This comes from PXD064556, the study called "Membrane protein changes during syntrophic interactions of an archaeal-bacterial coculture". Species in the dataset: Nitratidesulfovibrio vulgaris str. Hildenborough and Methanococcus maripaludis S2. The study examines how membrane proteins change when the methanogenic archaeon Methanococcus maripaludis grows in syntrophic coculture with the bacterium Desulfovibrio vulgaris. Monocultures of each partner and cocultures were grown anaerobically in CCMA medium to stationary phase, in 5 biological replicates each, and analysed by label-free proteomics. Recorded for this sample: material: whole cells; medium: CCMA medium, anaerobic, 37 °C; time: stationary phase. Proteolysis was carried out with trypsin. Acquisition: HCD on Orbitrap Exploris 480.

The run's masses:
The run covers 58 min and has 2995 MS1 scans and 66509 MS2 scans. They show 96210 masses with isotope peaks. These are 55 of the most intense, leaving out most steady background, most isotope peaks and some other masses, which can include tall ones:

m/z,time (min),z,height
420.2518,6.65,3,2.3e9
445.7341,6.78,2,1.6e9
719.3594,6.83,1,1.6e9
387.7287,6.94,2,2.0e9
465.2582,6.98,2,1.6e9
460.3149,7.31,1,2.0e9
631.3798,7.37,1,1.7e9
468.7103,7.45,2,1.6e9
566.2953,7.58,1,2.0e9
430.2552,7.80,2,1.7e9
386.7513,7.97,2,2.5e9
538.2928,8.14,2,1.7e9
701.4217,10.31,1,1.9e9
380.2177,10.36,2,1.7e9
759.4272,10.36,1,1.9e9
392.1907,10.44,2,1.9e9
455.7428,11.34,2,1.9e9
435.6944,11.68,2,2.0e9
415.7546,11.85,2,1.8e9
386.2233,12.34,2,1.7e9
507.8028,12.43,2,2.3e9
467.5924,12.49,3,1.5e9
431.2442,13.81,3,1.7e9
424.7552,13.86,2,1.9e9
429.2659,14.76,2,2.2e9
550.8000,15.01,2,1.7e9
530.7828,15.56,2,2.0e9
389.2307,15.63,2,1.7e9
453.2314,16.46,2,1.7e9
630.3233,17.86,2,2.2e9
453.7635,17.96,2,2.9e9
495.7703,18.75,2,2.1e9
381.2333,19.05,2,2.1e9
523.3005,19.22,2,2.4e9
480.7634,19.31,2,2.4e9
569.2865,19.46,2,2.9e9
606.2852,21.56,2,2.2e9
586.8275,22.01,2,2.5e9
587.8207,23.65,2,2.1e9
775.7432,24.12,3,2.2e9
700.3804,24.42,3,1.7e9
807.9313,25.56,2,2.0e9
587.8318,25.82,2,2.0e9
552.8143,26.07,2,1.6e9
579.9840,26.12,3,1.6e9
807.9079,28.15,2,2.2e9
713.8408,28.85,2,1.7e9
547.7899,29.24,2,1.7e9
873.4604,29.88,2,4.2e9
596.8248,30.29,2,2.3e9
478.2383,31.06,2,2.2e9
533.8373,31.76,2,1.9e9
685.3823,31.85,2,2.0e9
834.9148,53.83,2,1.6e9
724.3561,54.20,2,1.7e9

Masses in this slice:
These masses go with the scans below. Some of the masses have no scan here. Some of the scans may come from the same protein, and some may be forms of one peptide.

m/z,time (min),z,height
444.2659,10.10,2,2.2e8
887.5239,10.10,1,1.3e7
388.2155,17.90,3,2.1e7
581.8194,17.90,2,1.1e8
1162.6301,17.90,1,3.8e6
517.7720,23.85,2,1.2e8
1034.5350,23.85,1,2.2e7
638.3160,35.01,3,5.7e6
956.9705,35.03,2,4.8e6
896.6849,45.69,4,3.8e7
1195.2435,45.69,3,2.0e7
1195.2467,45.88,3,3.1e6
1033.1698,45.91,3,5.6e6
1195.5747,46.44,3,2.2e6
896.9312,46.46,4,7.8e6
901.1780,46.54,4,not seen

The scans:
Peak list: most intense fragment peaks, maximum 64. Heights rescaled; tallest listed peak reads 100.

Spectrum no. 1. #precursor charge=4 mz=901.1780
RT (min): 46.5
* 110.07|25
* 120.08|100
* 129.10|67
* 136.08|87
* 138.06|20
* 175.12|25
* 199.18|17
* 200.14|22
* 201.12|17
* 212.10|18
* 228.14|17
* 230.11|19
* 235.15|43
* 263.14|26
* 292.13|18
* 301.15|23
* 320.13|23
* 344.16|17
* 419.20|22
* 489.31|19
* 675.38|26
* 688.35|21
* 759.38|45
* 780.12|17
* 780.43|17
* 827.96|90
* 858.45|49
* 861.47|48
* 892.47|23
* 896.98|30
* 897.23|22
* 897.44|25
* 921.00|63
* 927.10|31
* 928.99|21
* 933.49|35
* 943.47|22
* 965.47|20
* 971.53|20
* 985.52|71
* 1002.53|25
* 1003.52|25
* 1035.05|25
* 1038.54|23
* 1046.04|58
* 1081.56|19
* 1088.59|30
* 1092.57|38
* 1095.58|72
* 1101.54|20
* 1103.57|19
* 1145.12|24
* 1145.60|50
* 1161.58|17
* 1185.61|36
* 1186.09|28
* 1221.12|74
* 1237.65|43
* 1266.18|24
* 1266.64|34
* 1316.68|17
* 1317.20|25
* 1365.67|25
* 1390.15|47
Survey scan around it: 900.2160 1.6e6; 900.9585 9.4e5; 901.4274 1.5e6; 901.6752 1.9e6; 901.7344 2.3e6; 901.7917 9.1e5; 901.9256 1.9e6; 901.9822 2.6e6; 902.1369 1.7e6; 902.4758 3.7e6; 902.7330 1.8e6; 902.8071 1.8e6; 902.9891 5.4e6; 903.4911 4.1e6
Likeliest peptide: VGFDAGYLPFEM[Oxidation]TDKN[Deamidated]GNYVGFDIDIAKEMAR as its M+1 isotope (confidence 0.40); else VGFDAGYLPFEM[Oxidation]TDKNGN[Deamidated]YVGFDIDIAKEMAR as its M+1 isotope (confidence 0.10)
Fragment ions (best match):
* 120.08 = imm(F)
* 129.10 = a2
* 136.08 = imm(Y)
* 175.12 = y1
* 419.20 = b4
* 688.35 = y6-NH3
* 933.49 = y8
* 1161.58 = y10
* 1365.67 = y12

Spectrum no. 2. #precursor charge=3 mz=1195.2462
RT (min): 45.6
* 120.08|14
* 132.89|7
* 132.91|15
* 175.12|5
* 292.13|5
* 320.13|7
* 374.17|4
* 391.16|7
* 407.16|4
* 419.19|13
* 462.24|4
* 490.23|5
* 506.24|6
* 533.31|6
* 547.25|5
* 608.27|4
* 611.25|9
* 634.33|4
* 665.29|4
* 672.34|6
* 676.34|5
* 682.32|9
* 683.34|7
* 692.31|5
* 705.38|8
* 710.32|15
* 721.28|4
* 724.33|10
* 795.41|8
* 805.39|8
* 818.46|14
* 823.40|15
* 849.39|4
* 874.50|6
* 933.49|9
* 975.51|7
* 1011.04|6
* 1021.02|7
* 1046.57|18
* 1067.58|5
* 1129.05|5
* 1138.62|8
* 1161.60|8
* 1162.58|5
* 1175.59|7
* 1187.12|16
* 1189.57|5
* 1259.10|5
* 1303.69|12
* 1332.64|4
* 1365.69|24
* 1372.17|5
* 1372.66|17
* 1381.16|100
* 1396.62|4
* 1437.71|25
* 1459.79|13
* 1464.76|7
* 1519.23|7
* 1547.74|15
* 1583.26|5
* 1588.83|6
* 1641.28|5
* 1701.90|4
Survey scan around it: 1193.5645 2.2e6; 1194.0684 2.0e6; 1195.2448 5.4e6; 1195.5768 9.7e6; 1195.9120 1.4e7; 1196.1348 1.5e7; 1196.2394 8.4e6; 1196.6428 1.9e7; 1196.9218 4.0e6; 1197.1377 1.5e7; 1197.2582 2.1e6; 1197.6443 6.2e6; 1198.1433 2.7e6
Likeliest peptide: VGFDAGYLPFEMTDKNGNYVGFDIDIAKEMAR (confidence 0.99)
Fragment ions:
* 120.08 = imm(F)
* 175.12 = y1
* 292.13 = internal-AGY
* 320.13 = internal-GFD
* 374.17 = internal-PFE
* 407.16 = internal-DAGY
* 419.19 = b4
* 462.24 = a5
* 490.23 = b5
* 506.24 = y4
* 547.25 = b6
* 634.33 = y5
* 682.32 = a7
* 683.34 = y12++
* 692.31 = b7-H2O
* 705.38 = y6
* 710.32 = b7
* 795.41 = a8
* 805.39 = b8-H2O
* 818.46 = y7
* 823.40 = b8
* 933.49 = y8
* 1021.02 = y18++
* 1046.57 = y9
* 1129.05 = y20++
* 1161.60 = y10
* 1189.57 = prec-NH3+++
* 1259.10 = y22++
* 1332.64 = y23++
* 1365.69 = y12
* 1372.66 = y24-NH3++
* 1381.16 = y24++
* 1437.71 = y25++
* 1464.76 = y13
* 1519.23 = y26++
* 1547.74 = y27++
* 1583.26 = y28++
Likely also present: DAALATFLEGVKEGDVLEGTVTR (2+), giving y5 533.31, y8 874.50, y11 1175.59, y12 1303.69, y14 1459.79, y15 1588.83

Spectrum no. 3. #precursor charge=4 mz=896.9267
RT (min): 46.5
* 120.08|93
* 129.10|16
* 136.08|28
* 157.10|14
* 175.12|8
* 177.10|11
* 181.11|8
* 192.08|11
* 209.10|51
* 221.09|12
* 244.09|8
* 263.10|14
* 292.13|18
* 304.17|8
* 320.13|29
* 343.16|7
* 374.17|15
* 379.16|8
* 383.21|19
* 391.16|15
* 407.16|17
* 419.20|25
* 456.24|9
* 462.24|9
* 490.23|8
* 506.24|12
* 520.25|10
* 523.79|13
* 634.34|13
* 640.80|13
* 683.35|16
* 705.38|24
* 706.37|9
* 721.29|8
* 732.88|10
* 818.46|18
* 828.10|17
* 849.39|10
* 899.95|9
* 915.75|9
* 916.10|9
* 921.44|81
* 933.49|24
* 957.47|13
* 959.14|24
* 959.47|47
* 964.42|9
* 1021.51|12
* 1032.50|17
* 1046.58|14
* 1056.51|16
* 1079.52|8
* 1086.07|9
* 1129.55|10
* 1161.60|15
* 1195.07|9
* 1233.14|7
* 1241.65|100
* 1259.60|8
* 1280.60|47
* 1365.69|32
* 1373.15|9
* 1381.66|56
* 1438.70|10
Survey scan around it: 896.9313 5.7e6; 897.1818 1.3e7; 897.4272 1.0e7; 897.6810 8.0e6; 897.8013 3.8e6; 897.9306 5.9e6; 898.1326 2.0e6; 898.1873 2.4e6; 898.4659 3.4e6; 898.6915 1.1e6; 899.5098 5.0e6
Compared with scan 2, the neutral mass is about 0.96 Da heavier. Recurring here: scan 2's y5, y6, y7, y8, y9, y10, y12 and y12++. Shifted by that mass, divided by the ion's charge: that scan's y18++ to 1021.51, y20++ to 1129.55, y22++ to 1259.60, y24++ to 1381.66.
Likeliest peptide: VGFDAGYLPFEMTDKN[Deamidated]GNYVGFDIDIAKEMAR (confidence 0.95)
Fragment ions:
* 120.08 = imm(F)
* 129.10 = a2
* 136.08 = imm(Y)
* 157.10 = b2
* 175.12 = y1
* 221.09 = internal-GY
* 244.09 = internal-DAG
* 263.10 = internal-FD
* 292.13 = internal-AGY
* 304.17 = b3
* 320.13 = internal-GFD
* 374.17 = internal-PFE
* 407.16 = internal-DAGY
* 419.20 = b4
* 462.24 = a5
* 490.23 = b5
* 506.24 = y4
* 523.79 = y9++
* 634.34 = y5
* 683.35 = y12++
* 705.38 = y6
* 721.29 = internal-PFEMTD
* 732.88 = y13++
* 818.46 = y7
* 899.95 = y16++
* 921.44 = y24+++
* 933.49 = y8
* 957.47 = y17++
* 959.14 = y25+++
* 959.47 = y25+++ iso1
* 1021.51 = y18++
* 1032.50 = y27+++
* 1046.58 = y9
* 1129.55 = y20++
* 1161.60 = y10
* 1195.07 = y21++
* 1259.60 = y22++
* 1365.69 = y12
* 1373.15 = y24-NH3++
* 1381.66 = y24++

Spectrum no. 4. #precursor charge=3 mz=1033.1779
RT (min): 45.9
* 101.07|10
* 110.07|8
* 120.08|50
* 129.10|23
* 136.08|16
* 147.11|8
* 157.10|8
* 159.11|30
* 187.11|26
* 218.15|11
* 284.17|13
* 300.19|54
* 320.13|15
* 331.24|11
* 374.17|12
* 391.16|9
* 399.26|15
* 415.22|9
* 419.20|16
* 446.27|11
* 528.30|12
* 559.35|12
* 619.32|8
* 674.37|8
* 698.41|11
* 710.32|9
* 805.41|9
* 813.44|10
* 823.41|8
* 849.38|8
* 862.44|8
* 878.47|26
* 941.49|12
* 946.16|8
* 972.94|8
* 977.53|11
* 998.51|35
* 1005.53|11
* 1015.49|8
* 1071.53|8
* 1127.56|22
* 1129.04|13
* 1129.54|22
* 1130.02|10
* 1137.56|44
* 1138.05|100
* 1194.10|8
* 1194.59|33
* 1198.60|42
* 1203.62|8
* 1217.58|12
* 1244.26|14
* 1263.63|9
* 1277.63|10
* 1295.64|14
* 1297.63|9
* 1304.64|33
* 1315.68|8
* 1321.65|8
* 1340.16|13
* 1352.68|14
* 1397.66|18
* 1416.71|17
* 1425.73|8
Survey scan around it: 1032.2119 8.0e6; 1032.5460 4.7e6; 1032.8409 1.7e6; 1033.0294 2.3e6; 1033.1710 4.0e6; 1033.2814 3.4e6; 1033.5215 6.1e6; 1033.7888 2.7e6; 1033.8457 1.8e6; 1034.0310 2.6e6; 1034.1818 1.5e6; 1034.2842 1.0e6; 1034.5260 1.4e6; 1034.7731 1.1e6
Relative to scan 2, this peptide measures about 486.20 Da lighter. Recurring here: that scan's b4, b7 and b8. Shifted by that mass, divided by the ion's charge: that scan's y24++ to 1138.05 (y20++ here), y25++ to 1194.59 (y21++ here), y27++ to 1304.64 (y23++ here), y28++ to 1340.16 (y24++ here).
Likeliest peptide: VGFDAGYLPFEMTDKN[Deamidated]GNYVGFDIDIAK (confidence 0.65); else VGFDAGYLPFEMTDKNGN[Deamidated]YVGFDIDIAK (confidence 0.15); else VGFDAGYLPFEMTDKNGNYVGFDIDIAK as its M+1 isotope (confidence 0.10)
Fragment ions (best match):
* 120.08 = imm(F)
* 129.10 = a2
* 136.08 = imm(Y)
* 147.11 = y1
* 157.10 = b2
* 218.15 = y2
* 320.13 = internal-GFD
* 331.24 = y3
* 374.17 = internal-PFE
* 419.20 = b4
* 446.27 = y4
* 559.35 = y5
* 619.32 = y11-NH3++
* 674.37 = y6
* 710.32 = b7
* 805.41 = b8-H2O
* 823.41 = b8
* 878.47 = y8
* 977.53 = y9
* 1129.04 = y20-H2O++
* 1129.54 = y20-NH3++
* 1130.02 = b21-H2O++
* 1138.05 = y20++
* 1194.59 = y21++
* 1295.64 = y23-H2O++
* 1304.64 = y23++
* 1340.16 = y24++
* 1397.66 = y25++

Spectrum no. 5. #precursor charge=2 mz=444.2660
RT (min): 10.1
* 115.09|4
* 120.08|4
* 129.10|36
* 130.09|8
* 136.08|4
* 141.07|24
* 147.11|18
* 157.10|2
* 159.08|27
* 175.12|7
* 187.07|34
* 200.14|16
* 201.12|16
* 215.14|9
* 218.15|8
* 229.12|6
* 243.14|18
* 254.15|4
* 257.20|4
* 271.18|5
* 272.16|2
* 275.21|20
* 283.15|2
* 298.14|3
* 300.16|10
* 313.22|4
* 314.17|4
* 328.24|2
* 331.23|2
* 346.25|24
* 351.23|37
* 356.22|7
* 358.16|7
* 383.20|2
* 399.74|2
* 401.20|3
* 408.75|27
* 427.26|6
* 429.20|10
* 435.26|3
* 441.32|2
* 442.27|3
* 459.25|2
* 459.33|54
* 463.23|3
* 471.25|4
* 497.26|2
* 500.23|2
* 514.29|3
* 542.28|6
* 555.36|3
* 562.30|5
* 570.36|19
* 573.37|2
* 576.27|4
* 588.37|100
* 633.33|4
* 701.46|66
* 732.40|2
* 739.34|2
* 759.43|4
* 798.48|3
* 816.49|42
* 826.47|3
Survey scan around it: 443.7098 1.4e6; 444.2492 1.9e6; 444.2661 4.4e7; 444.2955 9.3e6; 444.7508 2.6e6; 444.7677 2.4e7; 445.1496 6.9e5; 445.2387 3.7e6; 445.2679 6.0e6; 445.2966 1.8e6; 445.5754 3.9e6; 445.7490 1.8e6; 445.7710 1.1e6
Likeliest peptide: ADIELAKK (confidence 0.99)
Fragment ions:
* 129.10 = y1-H2O
* 130.09 = y1-NH3
* 147.11 = y1
* 159.08 = a2
* 187.07 = b2
* 200.14 = internal-AK
* 201.12 = internal-DI-CO
* 215.14 = internal-IE-CO
* 229.12 = internal-DI
* 243.14 = internal-IE
* 257.20 = y2-H2O
* 272.16 = a3
* 275.21 = y2
* 300.16 = b3
* 313.22 = internal-LAK
* 314.17 = internal-ELA
* 328.24 = y3-H2O
* 346.25 = y3
* 351.23 = y6++
* 356.22 = internal-IEL
* 358.16 = internal-DIE
* 399.74 = y7-H2O++
* 401.20 = a4
* 408.75 = y7++
* 429.20 = b4
* 435.26 = prec-H2O++
* 441.32 = y4-H2O
* 442.27 = internal-ELAK
* 459.33 = y4
* 471.25 = internal-DIEL
* 514.29 = a5
* 542.28 = b5
* 570.36 = y5-H2O
* 588.37 = y5
* 701.46 = y6
* 798.48 = y7-H2O
* 816.49 = y7

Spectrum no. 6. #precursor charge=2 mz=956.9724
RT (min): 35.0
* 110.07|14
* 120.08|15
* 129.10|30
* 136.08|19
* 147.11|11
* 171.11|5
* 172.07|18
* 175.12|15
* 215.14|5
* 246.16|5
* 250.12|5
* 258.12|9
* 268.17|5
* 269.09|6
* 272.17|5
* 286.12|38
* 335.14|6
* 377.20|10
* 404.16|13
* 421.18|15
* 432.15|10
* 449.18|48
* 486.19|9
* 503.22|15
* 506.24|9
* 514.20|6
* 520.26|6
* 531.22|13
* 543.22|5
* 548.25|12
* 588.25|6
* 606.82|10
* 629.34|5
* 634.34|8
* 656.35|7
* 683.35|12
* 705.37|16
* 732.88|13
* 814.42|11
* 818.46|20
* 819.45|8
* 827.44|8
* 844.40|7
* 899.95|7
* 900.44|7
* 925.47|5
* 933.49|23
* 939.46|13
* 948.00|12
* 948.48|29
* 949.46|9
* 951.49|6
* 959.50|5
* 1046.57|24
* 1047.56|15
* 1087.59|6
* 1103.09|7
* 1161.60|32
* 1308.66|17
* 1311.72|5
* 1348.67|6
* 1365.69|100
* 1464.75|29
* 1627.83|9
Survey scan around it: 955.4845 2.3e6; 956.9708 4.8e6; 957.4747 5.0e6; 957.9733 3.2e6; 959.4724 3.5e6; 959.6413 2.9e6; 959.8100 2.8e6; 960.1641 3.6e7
Relative to scan 2, the neutral mass is about 1670.79 Da lighter. Recurring here: that scan's y6, y7, y8, y9, y10, y12, y12++ and y13.
Likeliest peptide: NGNYVGFDIDIAKEMAR (confidence 0.99)
Fragment ions:
* 120.08 = imm(F)
* 136.08 = imm(Y)
* 172.07 = b2
* 175.12 = y1
* 246.16 = y2
* 258.12 = a3
* 269.09 = b3-NH3
* 286.12 = b3
* 335.14 = internal-GNY
* 377.20 = y3
* 421.18 = a4
* 432.15 = b4-NH3
* 449.18 = b4
* 506.24 = y4
* 520.26 = a5
* 531.22 = b5-NH3
* 548.25 = b5
* 588.25 = b6-NH3
* 634.34 = y5
* 683.35 = y12++
* 705.37 = y6
* 732.88 = y13++
* 818.46 = y7
* 899.95 = y16++
* 933.49 = y8
* 1046.57 = y9
* 1161.60 = y10
* 1308.66 = y11
* 1348.67 = y12-NH3
* 1365.69 = y12
* 1464.75 = y13
* 1627.83 = y14

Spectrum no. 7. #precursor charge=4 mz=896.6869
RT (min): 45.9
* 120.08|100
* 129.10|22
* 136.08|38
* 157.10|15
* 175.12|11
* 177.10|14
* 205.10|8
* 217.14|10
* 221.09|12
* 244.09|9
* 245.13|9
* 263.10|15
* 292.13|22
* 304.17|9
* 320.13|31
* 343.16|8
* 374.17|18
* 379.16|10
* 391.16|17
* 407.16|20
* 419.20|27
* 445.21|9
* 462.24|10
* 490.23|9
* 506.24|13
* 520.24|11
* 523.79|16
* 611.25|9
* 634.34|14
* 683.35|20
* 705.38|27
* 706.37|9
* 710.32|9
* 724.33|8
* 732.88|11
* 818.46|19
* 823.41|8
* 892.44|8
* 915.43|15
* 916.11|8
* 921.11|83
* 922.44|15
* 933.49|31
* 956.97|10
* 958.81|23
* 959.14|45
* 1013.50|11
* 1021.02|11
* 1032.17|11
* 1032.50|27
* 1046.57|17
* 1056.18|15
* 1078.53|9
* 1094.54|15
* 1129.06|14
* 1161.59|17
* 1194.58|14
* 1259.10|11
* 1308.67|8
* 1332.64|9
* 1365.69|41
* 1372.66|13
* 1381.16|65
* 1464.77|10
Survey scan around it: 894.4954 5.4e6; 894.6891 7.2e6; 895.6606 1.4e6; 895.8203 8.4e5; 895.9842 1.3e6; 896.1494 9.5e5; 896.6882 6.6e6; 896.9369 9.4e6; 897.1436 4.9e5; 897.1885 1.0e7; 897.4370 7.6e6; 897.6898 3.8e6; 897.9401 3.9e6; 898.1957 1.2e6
The same neutral mass as scan 2, at another charge and at about the same time. The peaks in common include that scan's y12, y12++, y13, y18++, y20++, y22++, y23++ and y24++.
Likeliest peptide: VGFDAGYLPFEMTDKNGNYVGFDIDIAKEMAR (confidence 0.99)
Fragment ions:
* 120.08 = imm(F)
* 129.10 = a2
* 136.08 = imm(Y)
* 157.10 = b2
* 175.12 = y1
* 177.10 = internal-GF-CO
* 205.10 = internal-GF
* 217.14 = internal-PF-CO
* 221.09 = internal-GY
* 244.09 = internal-DAG
* 245.13 = internal-PF
* 263.10 = internal-FD
* 292.13 = internal-AGY
* 304.17 = b3
* 320.13 = internal-GFD
* 374.17 = internal-PFE
* 407.16 = internal-DAGY
* 419.20 = b4
* 462.24 = a5
* 490.23 = b5
* 506.24 = y4
* 523.79 = y9++
* 634.34 = y5
* 683.35 = y12++
* 705.38 = y6
* 710.32 = b7
* 732.88 = y13++
* 818.46 = y7
* 823.41 = b8
* 892.44 = prec-NH3++++
* 921.11 = y24+++
* 933.49 = y8
* 956.97 = y17++
* 958.81 = y25+++
* 959.14 = y25+++ iso1
* 1021.02 = y18++
* 1032.17 = y27+++
* 1032.50 = y27+++ iso1
* 1046.57 = y9
* 1078.53 = y19++
* 1129.06 = y20++
* 1161.59 = y10
* 1194.58 = y21++
* 1259.10 = y22++
* 1308.67 = y11
* 1332.64 = y23++
* 1365.69 = y12
* 1372.66 = y24-NH3++
* 1381.16 = y24++
* 1464.77 = y13

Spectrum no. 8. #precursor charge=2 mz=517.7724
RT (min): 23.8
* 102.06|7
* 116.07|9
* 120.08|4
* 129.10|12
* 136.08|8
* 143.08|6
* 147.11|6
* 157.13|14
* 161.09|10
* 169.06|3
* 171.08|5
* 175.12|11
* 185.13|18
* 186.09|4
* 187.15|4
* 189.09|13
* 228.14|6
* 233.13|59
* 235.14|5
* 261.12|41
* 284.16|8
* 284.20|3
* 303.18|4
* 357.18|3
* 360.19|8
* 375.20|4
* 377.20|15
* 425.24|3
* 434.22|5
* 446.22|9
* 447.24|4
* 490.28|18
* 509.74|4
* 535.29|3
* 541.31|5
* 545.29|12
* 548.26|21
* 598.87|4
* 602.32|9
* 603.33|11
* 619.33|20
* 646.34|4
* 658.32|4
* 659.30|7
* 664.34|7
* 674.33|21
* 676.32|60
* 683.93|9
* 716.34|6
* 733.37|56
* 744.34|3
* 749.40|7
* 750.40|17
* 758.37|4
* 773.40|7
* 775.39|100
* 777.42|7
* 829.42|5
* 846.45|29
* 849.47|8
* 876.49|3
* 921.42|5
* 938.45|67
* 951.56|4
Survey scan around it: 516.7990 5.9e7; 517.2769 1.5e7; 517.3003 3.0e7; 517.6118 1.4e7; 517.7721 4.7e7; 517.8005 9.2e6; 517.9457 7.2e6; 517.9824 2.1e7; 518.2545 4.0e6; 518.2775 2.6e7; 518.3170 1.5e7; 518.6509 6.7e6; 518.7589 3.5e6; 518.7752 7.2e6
Likeliest peptide: STLNEIMAR (confidence 0.99)
Fragment ions:
* 102.06 = imm(E)
* 161.09 = a2
* 171.08 = b2-H2O
* 175.12 = y1
* 189.09 = b2
* 284.16 = b3-H2O
* 357.18 = internal-LNE
* 377.20 = y3
* 490.28 = y4
* 619.33 = y5
* 716.34 = y6-NH3
* 733.37 = y6
* 829.42 = y7-NH3
* 846.45 = y7
Likely also present: RMTGVEVLEEMKK (3+), giving y1 147.11, b4 446.22, y4 535.29, b5 545.29, y5 664.34, b6 674.33, b7 773.40, y6 777.42, y7 876.49

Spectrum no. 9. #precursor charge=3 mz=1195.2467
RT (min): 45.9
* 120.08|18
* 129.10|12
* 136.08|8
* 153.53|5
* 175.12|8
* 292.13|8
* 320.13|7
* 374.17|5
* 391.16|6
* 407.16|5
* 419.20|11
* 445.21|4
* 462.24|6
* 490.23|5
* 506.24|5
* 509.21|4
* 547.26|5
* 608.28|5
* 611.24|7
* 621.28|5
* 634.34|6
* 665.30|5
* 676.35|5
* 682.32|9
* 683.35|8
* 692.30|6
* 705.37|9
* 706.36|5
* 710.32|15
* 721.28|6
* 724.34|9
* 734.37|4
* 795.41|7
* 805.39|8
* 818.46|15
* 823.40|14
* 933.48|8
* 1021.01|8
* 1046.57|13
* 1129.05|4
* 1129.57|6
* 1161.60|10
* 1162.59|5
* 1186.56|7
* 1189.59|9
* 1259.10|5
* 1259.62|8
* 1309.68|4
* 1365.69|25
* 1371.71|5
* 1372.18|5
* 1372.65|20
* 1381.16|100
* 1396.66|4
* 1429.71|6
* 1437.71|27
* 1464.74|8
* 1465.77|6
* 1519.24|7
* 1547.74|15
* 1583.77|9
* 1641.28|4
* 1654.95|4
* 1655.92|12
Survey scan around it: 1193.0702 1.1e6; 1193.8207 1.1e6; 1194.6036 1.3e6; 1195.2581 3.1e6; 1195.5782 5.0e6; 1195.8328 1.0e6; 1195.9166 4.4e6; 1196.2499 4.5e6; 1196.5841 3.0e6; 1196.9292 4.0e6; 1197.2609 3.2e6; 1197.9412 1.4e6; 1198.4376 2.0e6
Same neutral mass as scan 7, in a different charge state and at about the same time. Recurring here: scan 7's y10, y12, y12++, y13, y18++, y20++, y22++ and y24++.
Likeliest peptide: VGFDAGYLPFEMTDKNGNYVGFDIDIAKEMAR (confidence 0.99)
Fragment ions:
* 120.08 = imm(F)
* 129.10 = a2
* 136.08 = imm(Y)
* 175.12 = y1
* 292.13 = internal-AGY
* 320.13 = internal-GFD
* 374.17 = internal-PFE
* 407.16 = internal-DAGY
* 419.20 = b4
* 462.24 = a5
* 490.23 = b5
* 506.24 = y4
* 547.26 = b6
* 634.34 = y5
* 682.32 = a7
* 683.35 = y12++
* 692.30 = b7-H2O
* 705.37 = y6
* 710.32 = b7
* 795.41 = a8
* 805.39 = b8-H2O
* 818.46 = y7
* 823.40 = b8
* 933.48 = y8
* 1021.01 = y18++
* 1046.57 = y9
* 1129.05 = y20++
* 1161.60 = y10
* 1189.59 = prec-NH3+++
* 1259.10 = y22++
* 1365.69 = y12
* 1372.65 = y24-NH3++
* 1381.16 = y24++
* 1437.71 = y25++
* 1464.74 = y13
* 1519.24 = y26++
* 1547.74 = y27++

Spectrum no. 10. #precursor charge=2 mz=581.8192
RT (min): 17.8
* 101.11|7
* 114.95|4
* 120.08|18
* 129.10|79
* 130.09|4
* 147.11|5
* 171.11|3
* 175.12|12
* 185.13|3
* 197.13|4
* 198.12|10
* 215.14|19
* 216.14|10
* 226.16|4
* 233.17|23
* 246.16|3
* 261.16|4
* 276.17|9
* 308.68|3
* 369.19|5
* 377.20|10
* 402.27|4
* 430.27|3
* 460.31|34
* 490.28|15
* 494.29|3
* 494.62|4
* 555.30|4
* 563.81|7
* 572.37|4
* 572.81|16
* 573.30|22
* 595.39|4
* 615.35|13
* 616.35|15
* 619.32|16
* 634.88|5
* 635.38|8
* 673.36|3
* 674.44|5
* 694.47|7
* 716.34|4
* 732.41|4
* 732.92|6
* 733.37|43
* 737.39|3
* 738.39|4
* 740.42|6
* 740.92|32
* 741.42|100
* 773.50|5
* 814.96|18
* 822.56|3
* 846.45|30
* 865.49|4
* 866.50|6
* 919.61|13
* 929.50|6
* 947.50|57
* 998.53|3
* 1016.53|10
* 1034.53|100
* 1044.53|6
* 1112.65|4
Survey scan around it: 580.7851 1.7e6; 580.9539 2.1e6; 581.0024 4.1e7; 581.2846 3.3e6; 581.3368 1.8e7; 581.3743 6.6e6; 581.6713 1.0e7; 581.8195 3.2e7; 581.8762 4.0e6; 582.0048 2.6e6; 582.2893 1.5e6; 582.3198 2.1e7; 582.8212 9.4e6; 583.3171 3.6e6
Compared with scan 8, this peptide measures about 128.09 Da heavier. The peaks in common include scan 8's y1, y3, y4, y5, y6 and y7.
Likeliest peptide: KSTLNEIMAR (confidence 0.99)
Fragment ions:
* 101.11 = a1
* 175.12 = y1
* 197.13 = internal-TL-H2O
* 198.12 = b2-H2O
* 215.14 = internal-TL
* 216.14 = b2
* 246.16 = y2
* 377.20 = y3
* 402.27 = a4
* 430.27 = b4
* 490.28 = y4
* 572.81 = prec-H2O++
* 573.30 = prec-NH3++
* 619.32 = y5
* 673.36 = b6
* 716.34 = y6-NH3
* 733.37 = y6
* 846.45 = y7
* 929.50 = y8-H2O
* 947.50 = y8
* 1016.53 = y9-H2O
* 1034.53 = y9

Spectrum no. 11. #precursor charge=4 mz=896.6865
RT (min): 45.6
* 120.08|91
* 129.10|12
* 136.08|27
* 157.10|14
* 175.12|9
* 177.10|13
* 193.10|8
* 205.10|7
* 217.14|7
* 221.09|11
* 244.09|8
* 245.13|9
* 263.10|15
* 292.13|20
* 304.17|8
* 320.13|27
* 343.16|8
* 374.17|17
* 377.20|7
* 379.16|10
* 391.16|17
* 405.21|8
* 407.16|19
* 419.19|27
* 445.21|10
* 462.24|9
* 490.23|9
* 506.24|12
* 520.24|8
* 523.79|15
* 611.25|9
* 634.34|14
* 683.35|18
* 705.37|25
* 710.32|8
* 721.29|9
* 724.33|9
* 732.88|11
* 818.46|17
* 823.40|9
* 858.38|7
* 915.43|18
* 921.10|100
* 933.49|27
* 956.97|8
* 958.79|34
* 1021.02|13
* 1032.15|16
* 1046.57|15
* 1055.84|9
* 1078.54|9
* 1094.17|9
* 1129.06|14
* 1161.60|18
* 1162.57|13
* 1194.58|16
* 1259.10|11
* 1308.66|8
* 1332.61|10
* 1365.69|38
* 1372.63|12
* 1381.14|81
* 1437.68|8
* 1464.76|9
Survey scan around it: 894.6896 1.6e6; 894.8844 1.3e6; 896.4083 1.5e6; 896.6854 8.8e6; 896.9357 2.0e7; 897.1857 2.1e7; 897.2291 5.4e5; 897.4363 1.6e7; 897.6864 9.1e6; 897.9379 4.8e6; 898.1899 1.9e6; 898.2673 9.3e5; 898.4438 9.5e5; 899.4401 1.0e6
Same neutral mass as scan 2, at another charge and at about the same time. Shared peaks include that scan's y10, y12, y12++, y13, y18++, y20++, y22++ and y24++.
Likeliest peptide: VGFDAGYLPFEMTDKNGNYVGFDIDIAKEMAR (confidence 0.99)
Fragment ions:
* 120.08 = imm(F)
* 129.10 = a2
* 136.08 = imm(Y)
* 157.10 = b2
* 175.12 = y1
* 177.10 = internal-GF-CO
* 193.10 = internal-GY-CO
* 205.10 = internal-GF
* 217.14 = internal-PF-CO
* 221.09 = internal-GY
* 244.09 = internal-DAG
* 245.13 = internal-PF
* 263.10 = internal-FD
* 292.13 = internal-AGY
* 304.17 = b3
* 320.13 = internal-GFD
* 374.17 = internal-PFE
* 377.20 = y3
* 391.16 = internal-GFDA
* 405.21 = internal-AGYL
* 407.16 = internal-DAGY
* 419.19 = b4
* 462.24 = a5
* 490.23 = b5
* 506.24 = y4
* 523.79 = y9++
* 634.34 = y5
* 683.35 = y12++
* 705.37 = y6
* 710.32 = b7
* 721.29 = internal-PFEMTD
* 732.88 = y13++
* 818.46 = y7
* 823.40 = b8
* 921.10 = y24+++
* 933.49 = y8
* 956.97 = y17++
* 958.79 = y25+++
* 1021.02 = y18++
* 1032.15 = y27+++
* 1046.57 = y9
* 1055.84 = y28+++
* 1078.54 = y19++
* 1129.06 = y20++
* 1161.60 = y10
* 1194.58 = y21++
* 1259.10 = y22++
* 1308.66 = y11
* 1365.69 = y12
* 1372.63 = y24-NH3++
* 1381.14 = y24++
* 1464.76 = y13

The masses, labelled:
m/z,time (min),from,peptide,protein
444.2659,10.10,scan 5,ADIELAKK,"Amino acid ABC transporter, periplasmic amino acid-binding protein (Q72DG3)"
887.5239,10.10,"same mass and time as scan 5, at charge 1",ADIELAKK,"Amino acid ABC transporter, periplasmic amino acid-binding protein (Q72DG3)"
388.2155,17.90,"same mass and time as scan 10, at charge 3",KSTLNEIMAR,"Amino acid ABC transporter, periplasmic amino acid-binding protein (Q72DG3)"
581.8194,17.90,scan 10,KSTLNEIMAR,"Amino acid ABC transporter, periplasmic amino acid-binding protein (Q72DG3)"
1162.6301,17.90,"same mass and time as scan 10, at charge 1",KSTLNEIMAR,"Amino acid ABC transporter, periplasmic amino acid-binding protein (Q72DG3)"
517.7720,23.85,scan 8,STLNEIMAR,"Amino acid ABC transporter, periplasmic amino acid-binding protein (Q72DG3)"
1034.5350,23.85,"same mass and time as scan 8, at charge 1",STLNEIMAR,"Amino acid ABC transporter, periplasmic amino acid-binding protein (Q72DG3)"
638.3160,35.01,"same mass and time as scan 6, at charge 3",NGNYVGFDIDIAKEMAR,"Amino acid ABC transporter, periplasmic amino acid-binding protein (Q72DG3)"
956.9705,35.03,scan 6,NGNYVGFDIDIAKEMAR,"Amino acid ABC transporter, periplasmic amino acid-binding protein (Q72DG3)"
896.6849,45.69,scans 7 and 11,VGFDAGYLPFEMTDKNGNYVGFDIDIAKEMAR,"Amino acid ABC transporter, periplasmic amino acid-binding protein (Q72DG3)"
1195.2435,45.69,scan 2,VGFDAGYLPFEMTDKNGNYVGFDIDIAKEMAR,"Amino acid ABC transporter, periplasmic amino acid-binding protein (Q72DG3)"
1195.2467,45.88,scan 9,VGFDAGYLPFEMTDKNGNYVGFDIDIAKEMAR,"Amino acid ABC transporter, periplasmic amino acid-binding protein (Q72DG3)"
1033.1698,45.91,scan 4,VGFDAGYLPFEMTDKN[Deamidated]GNYVGFDIDIAK (uncertain),"Amino acid ABC transporter, periplasmic amino acid-binding protein (Q72DG3)"
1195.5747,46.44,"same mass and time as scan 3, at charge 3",VGFDAGYLPFEMTDKN[Deamidated]GNYVGFDIDIAKEMAR,"Amino acid ABC transporter, periplasmic amino acid-binding protein (Q72DG3)"
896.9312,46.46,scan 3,VGFDAGYLPFEMTDKN[Deamidated]GNYVGFDIDIAKEMAR,"Amino acid ABC transporter, periplasmic amino acid-binding protein (Q72DG3)"
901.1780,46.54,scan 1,VGFDAGYLPFEM[Oxidation]TDKN[Deamidated]GNYVGFDIDIAKEMAR as its M+1 isotope (only a guess),"Amino acid ABC transporter, periplasmic amino acid-binding protein (Q72DG3), if the peptide is right"

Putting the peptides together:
- Scans 2, 3, 4, 5, 6, 7, 8, 9, 10 and 11: 6 peptides of Amino acid ABC transporter, periplasmic amino acid-binding protein (DVU_0966, Q72DG3, Nitratidesulfovibrio vulgaris). These scans cover residues 23-39 and 44-75 of its 272 residues. Scan 1 may belong here too.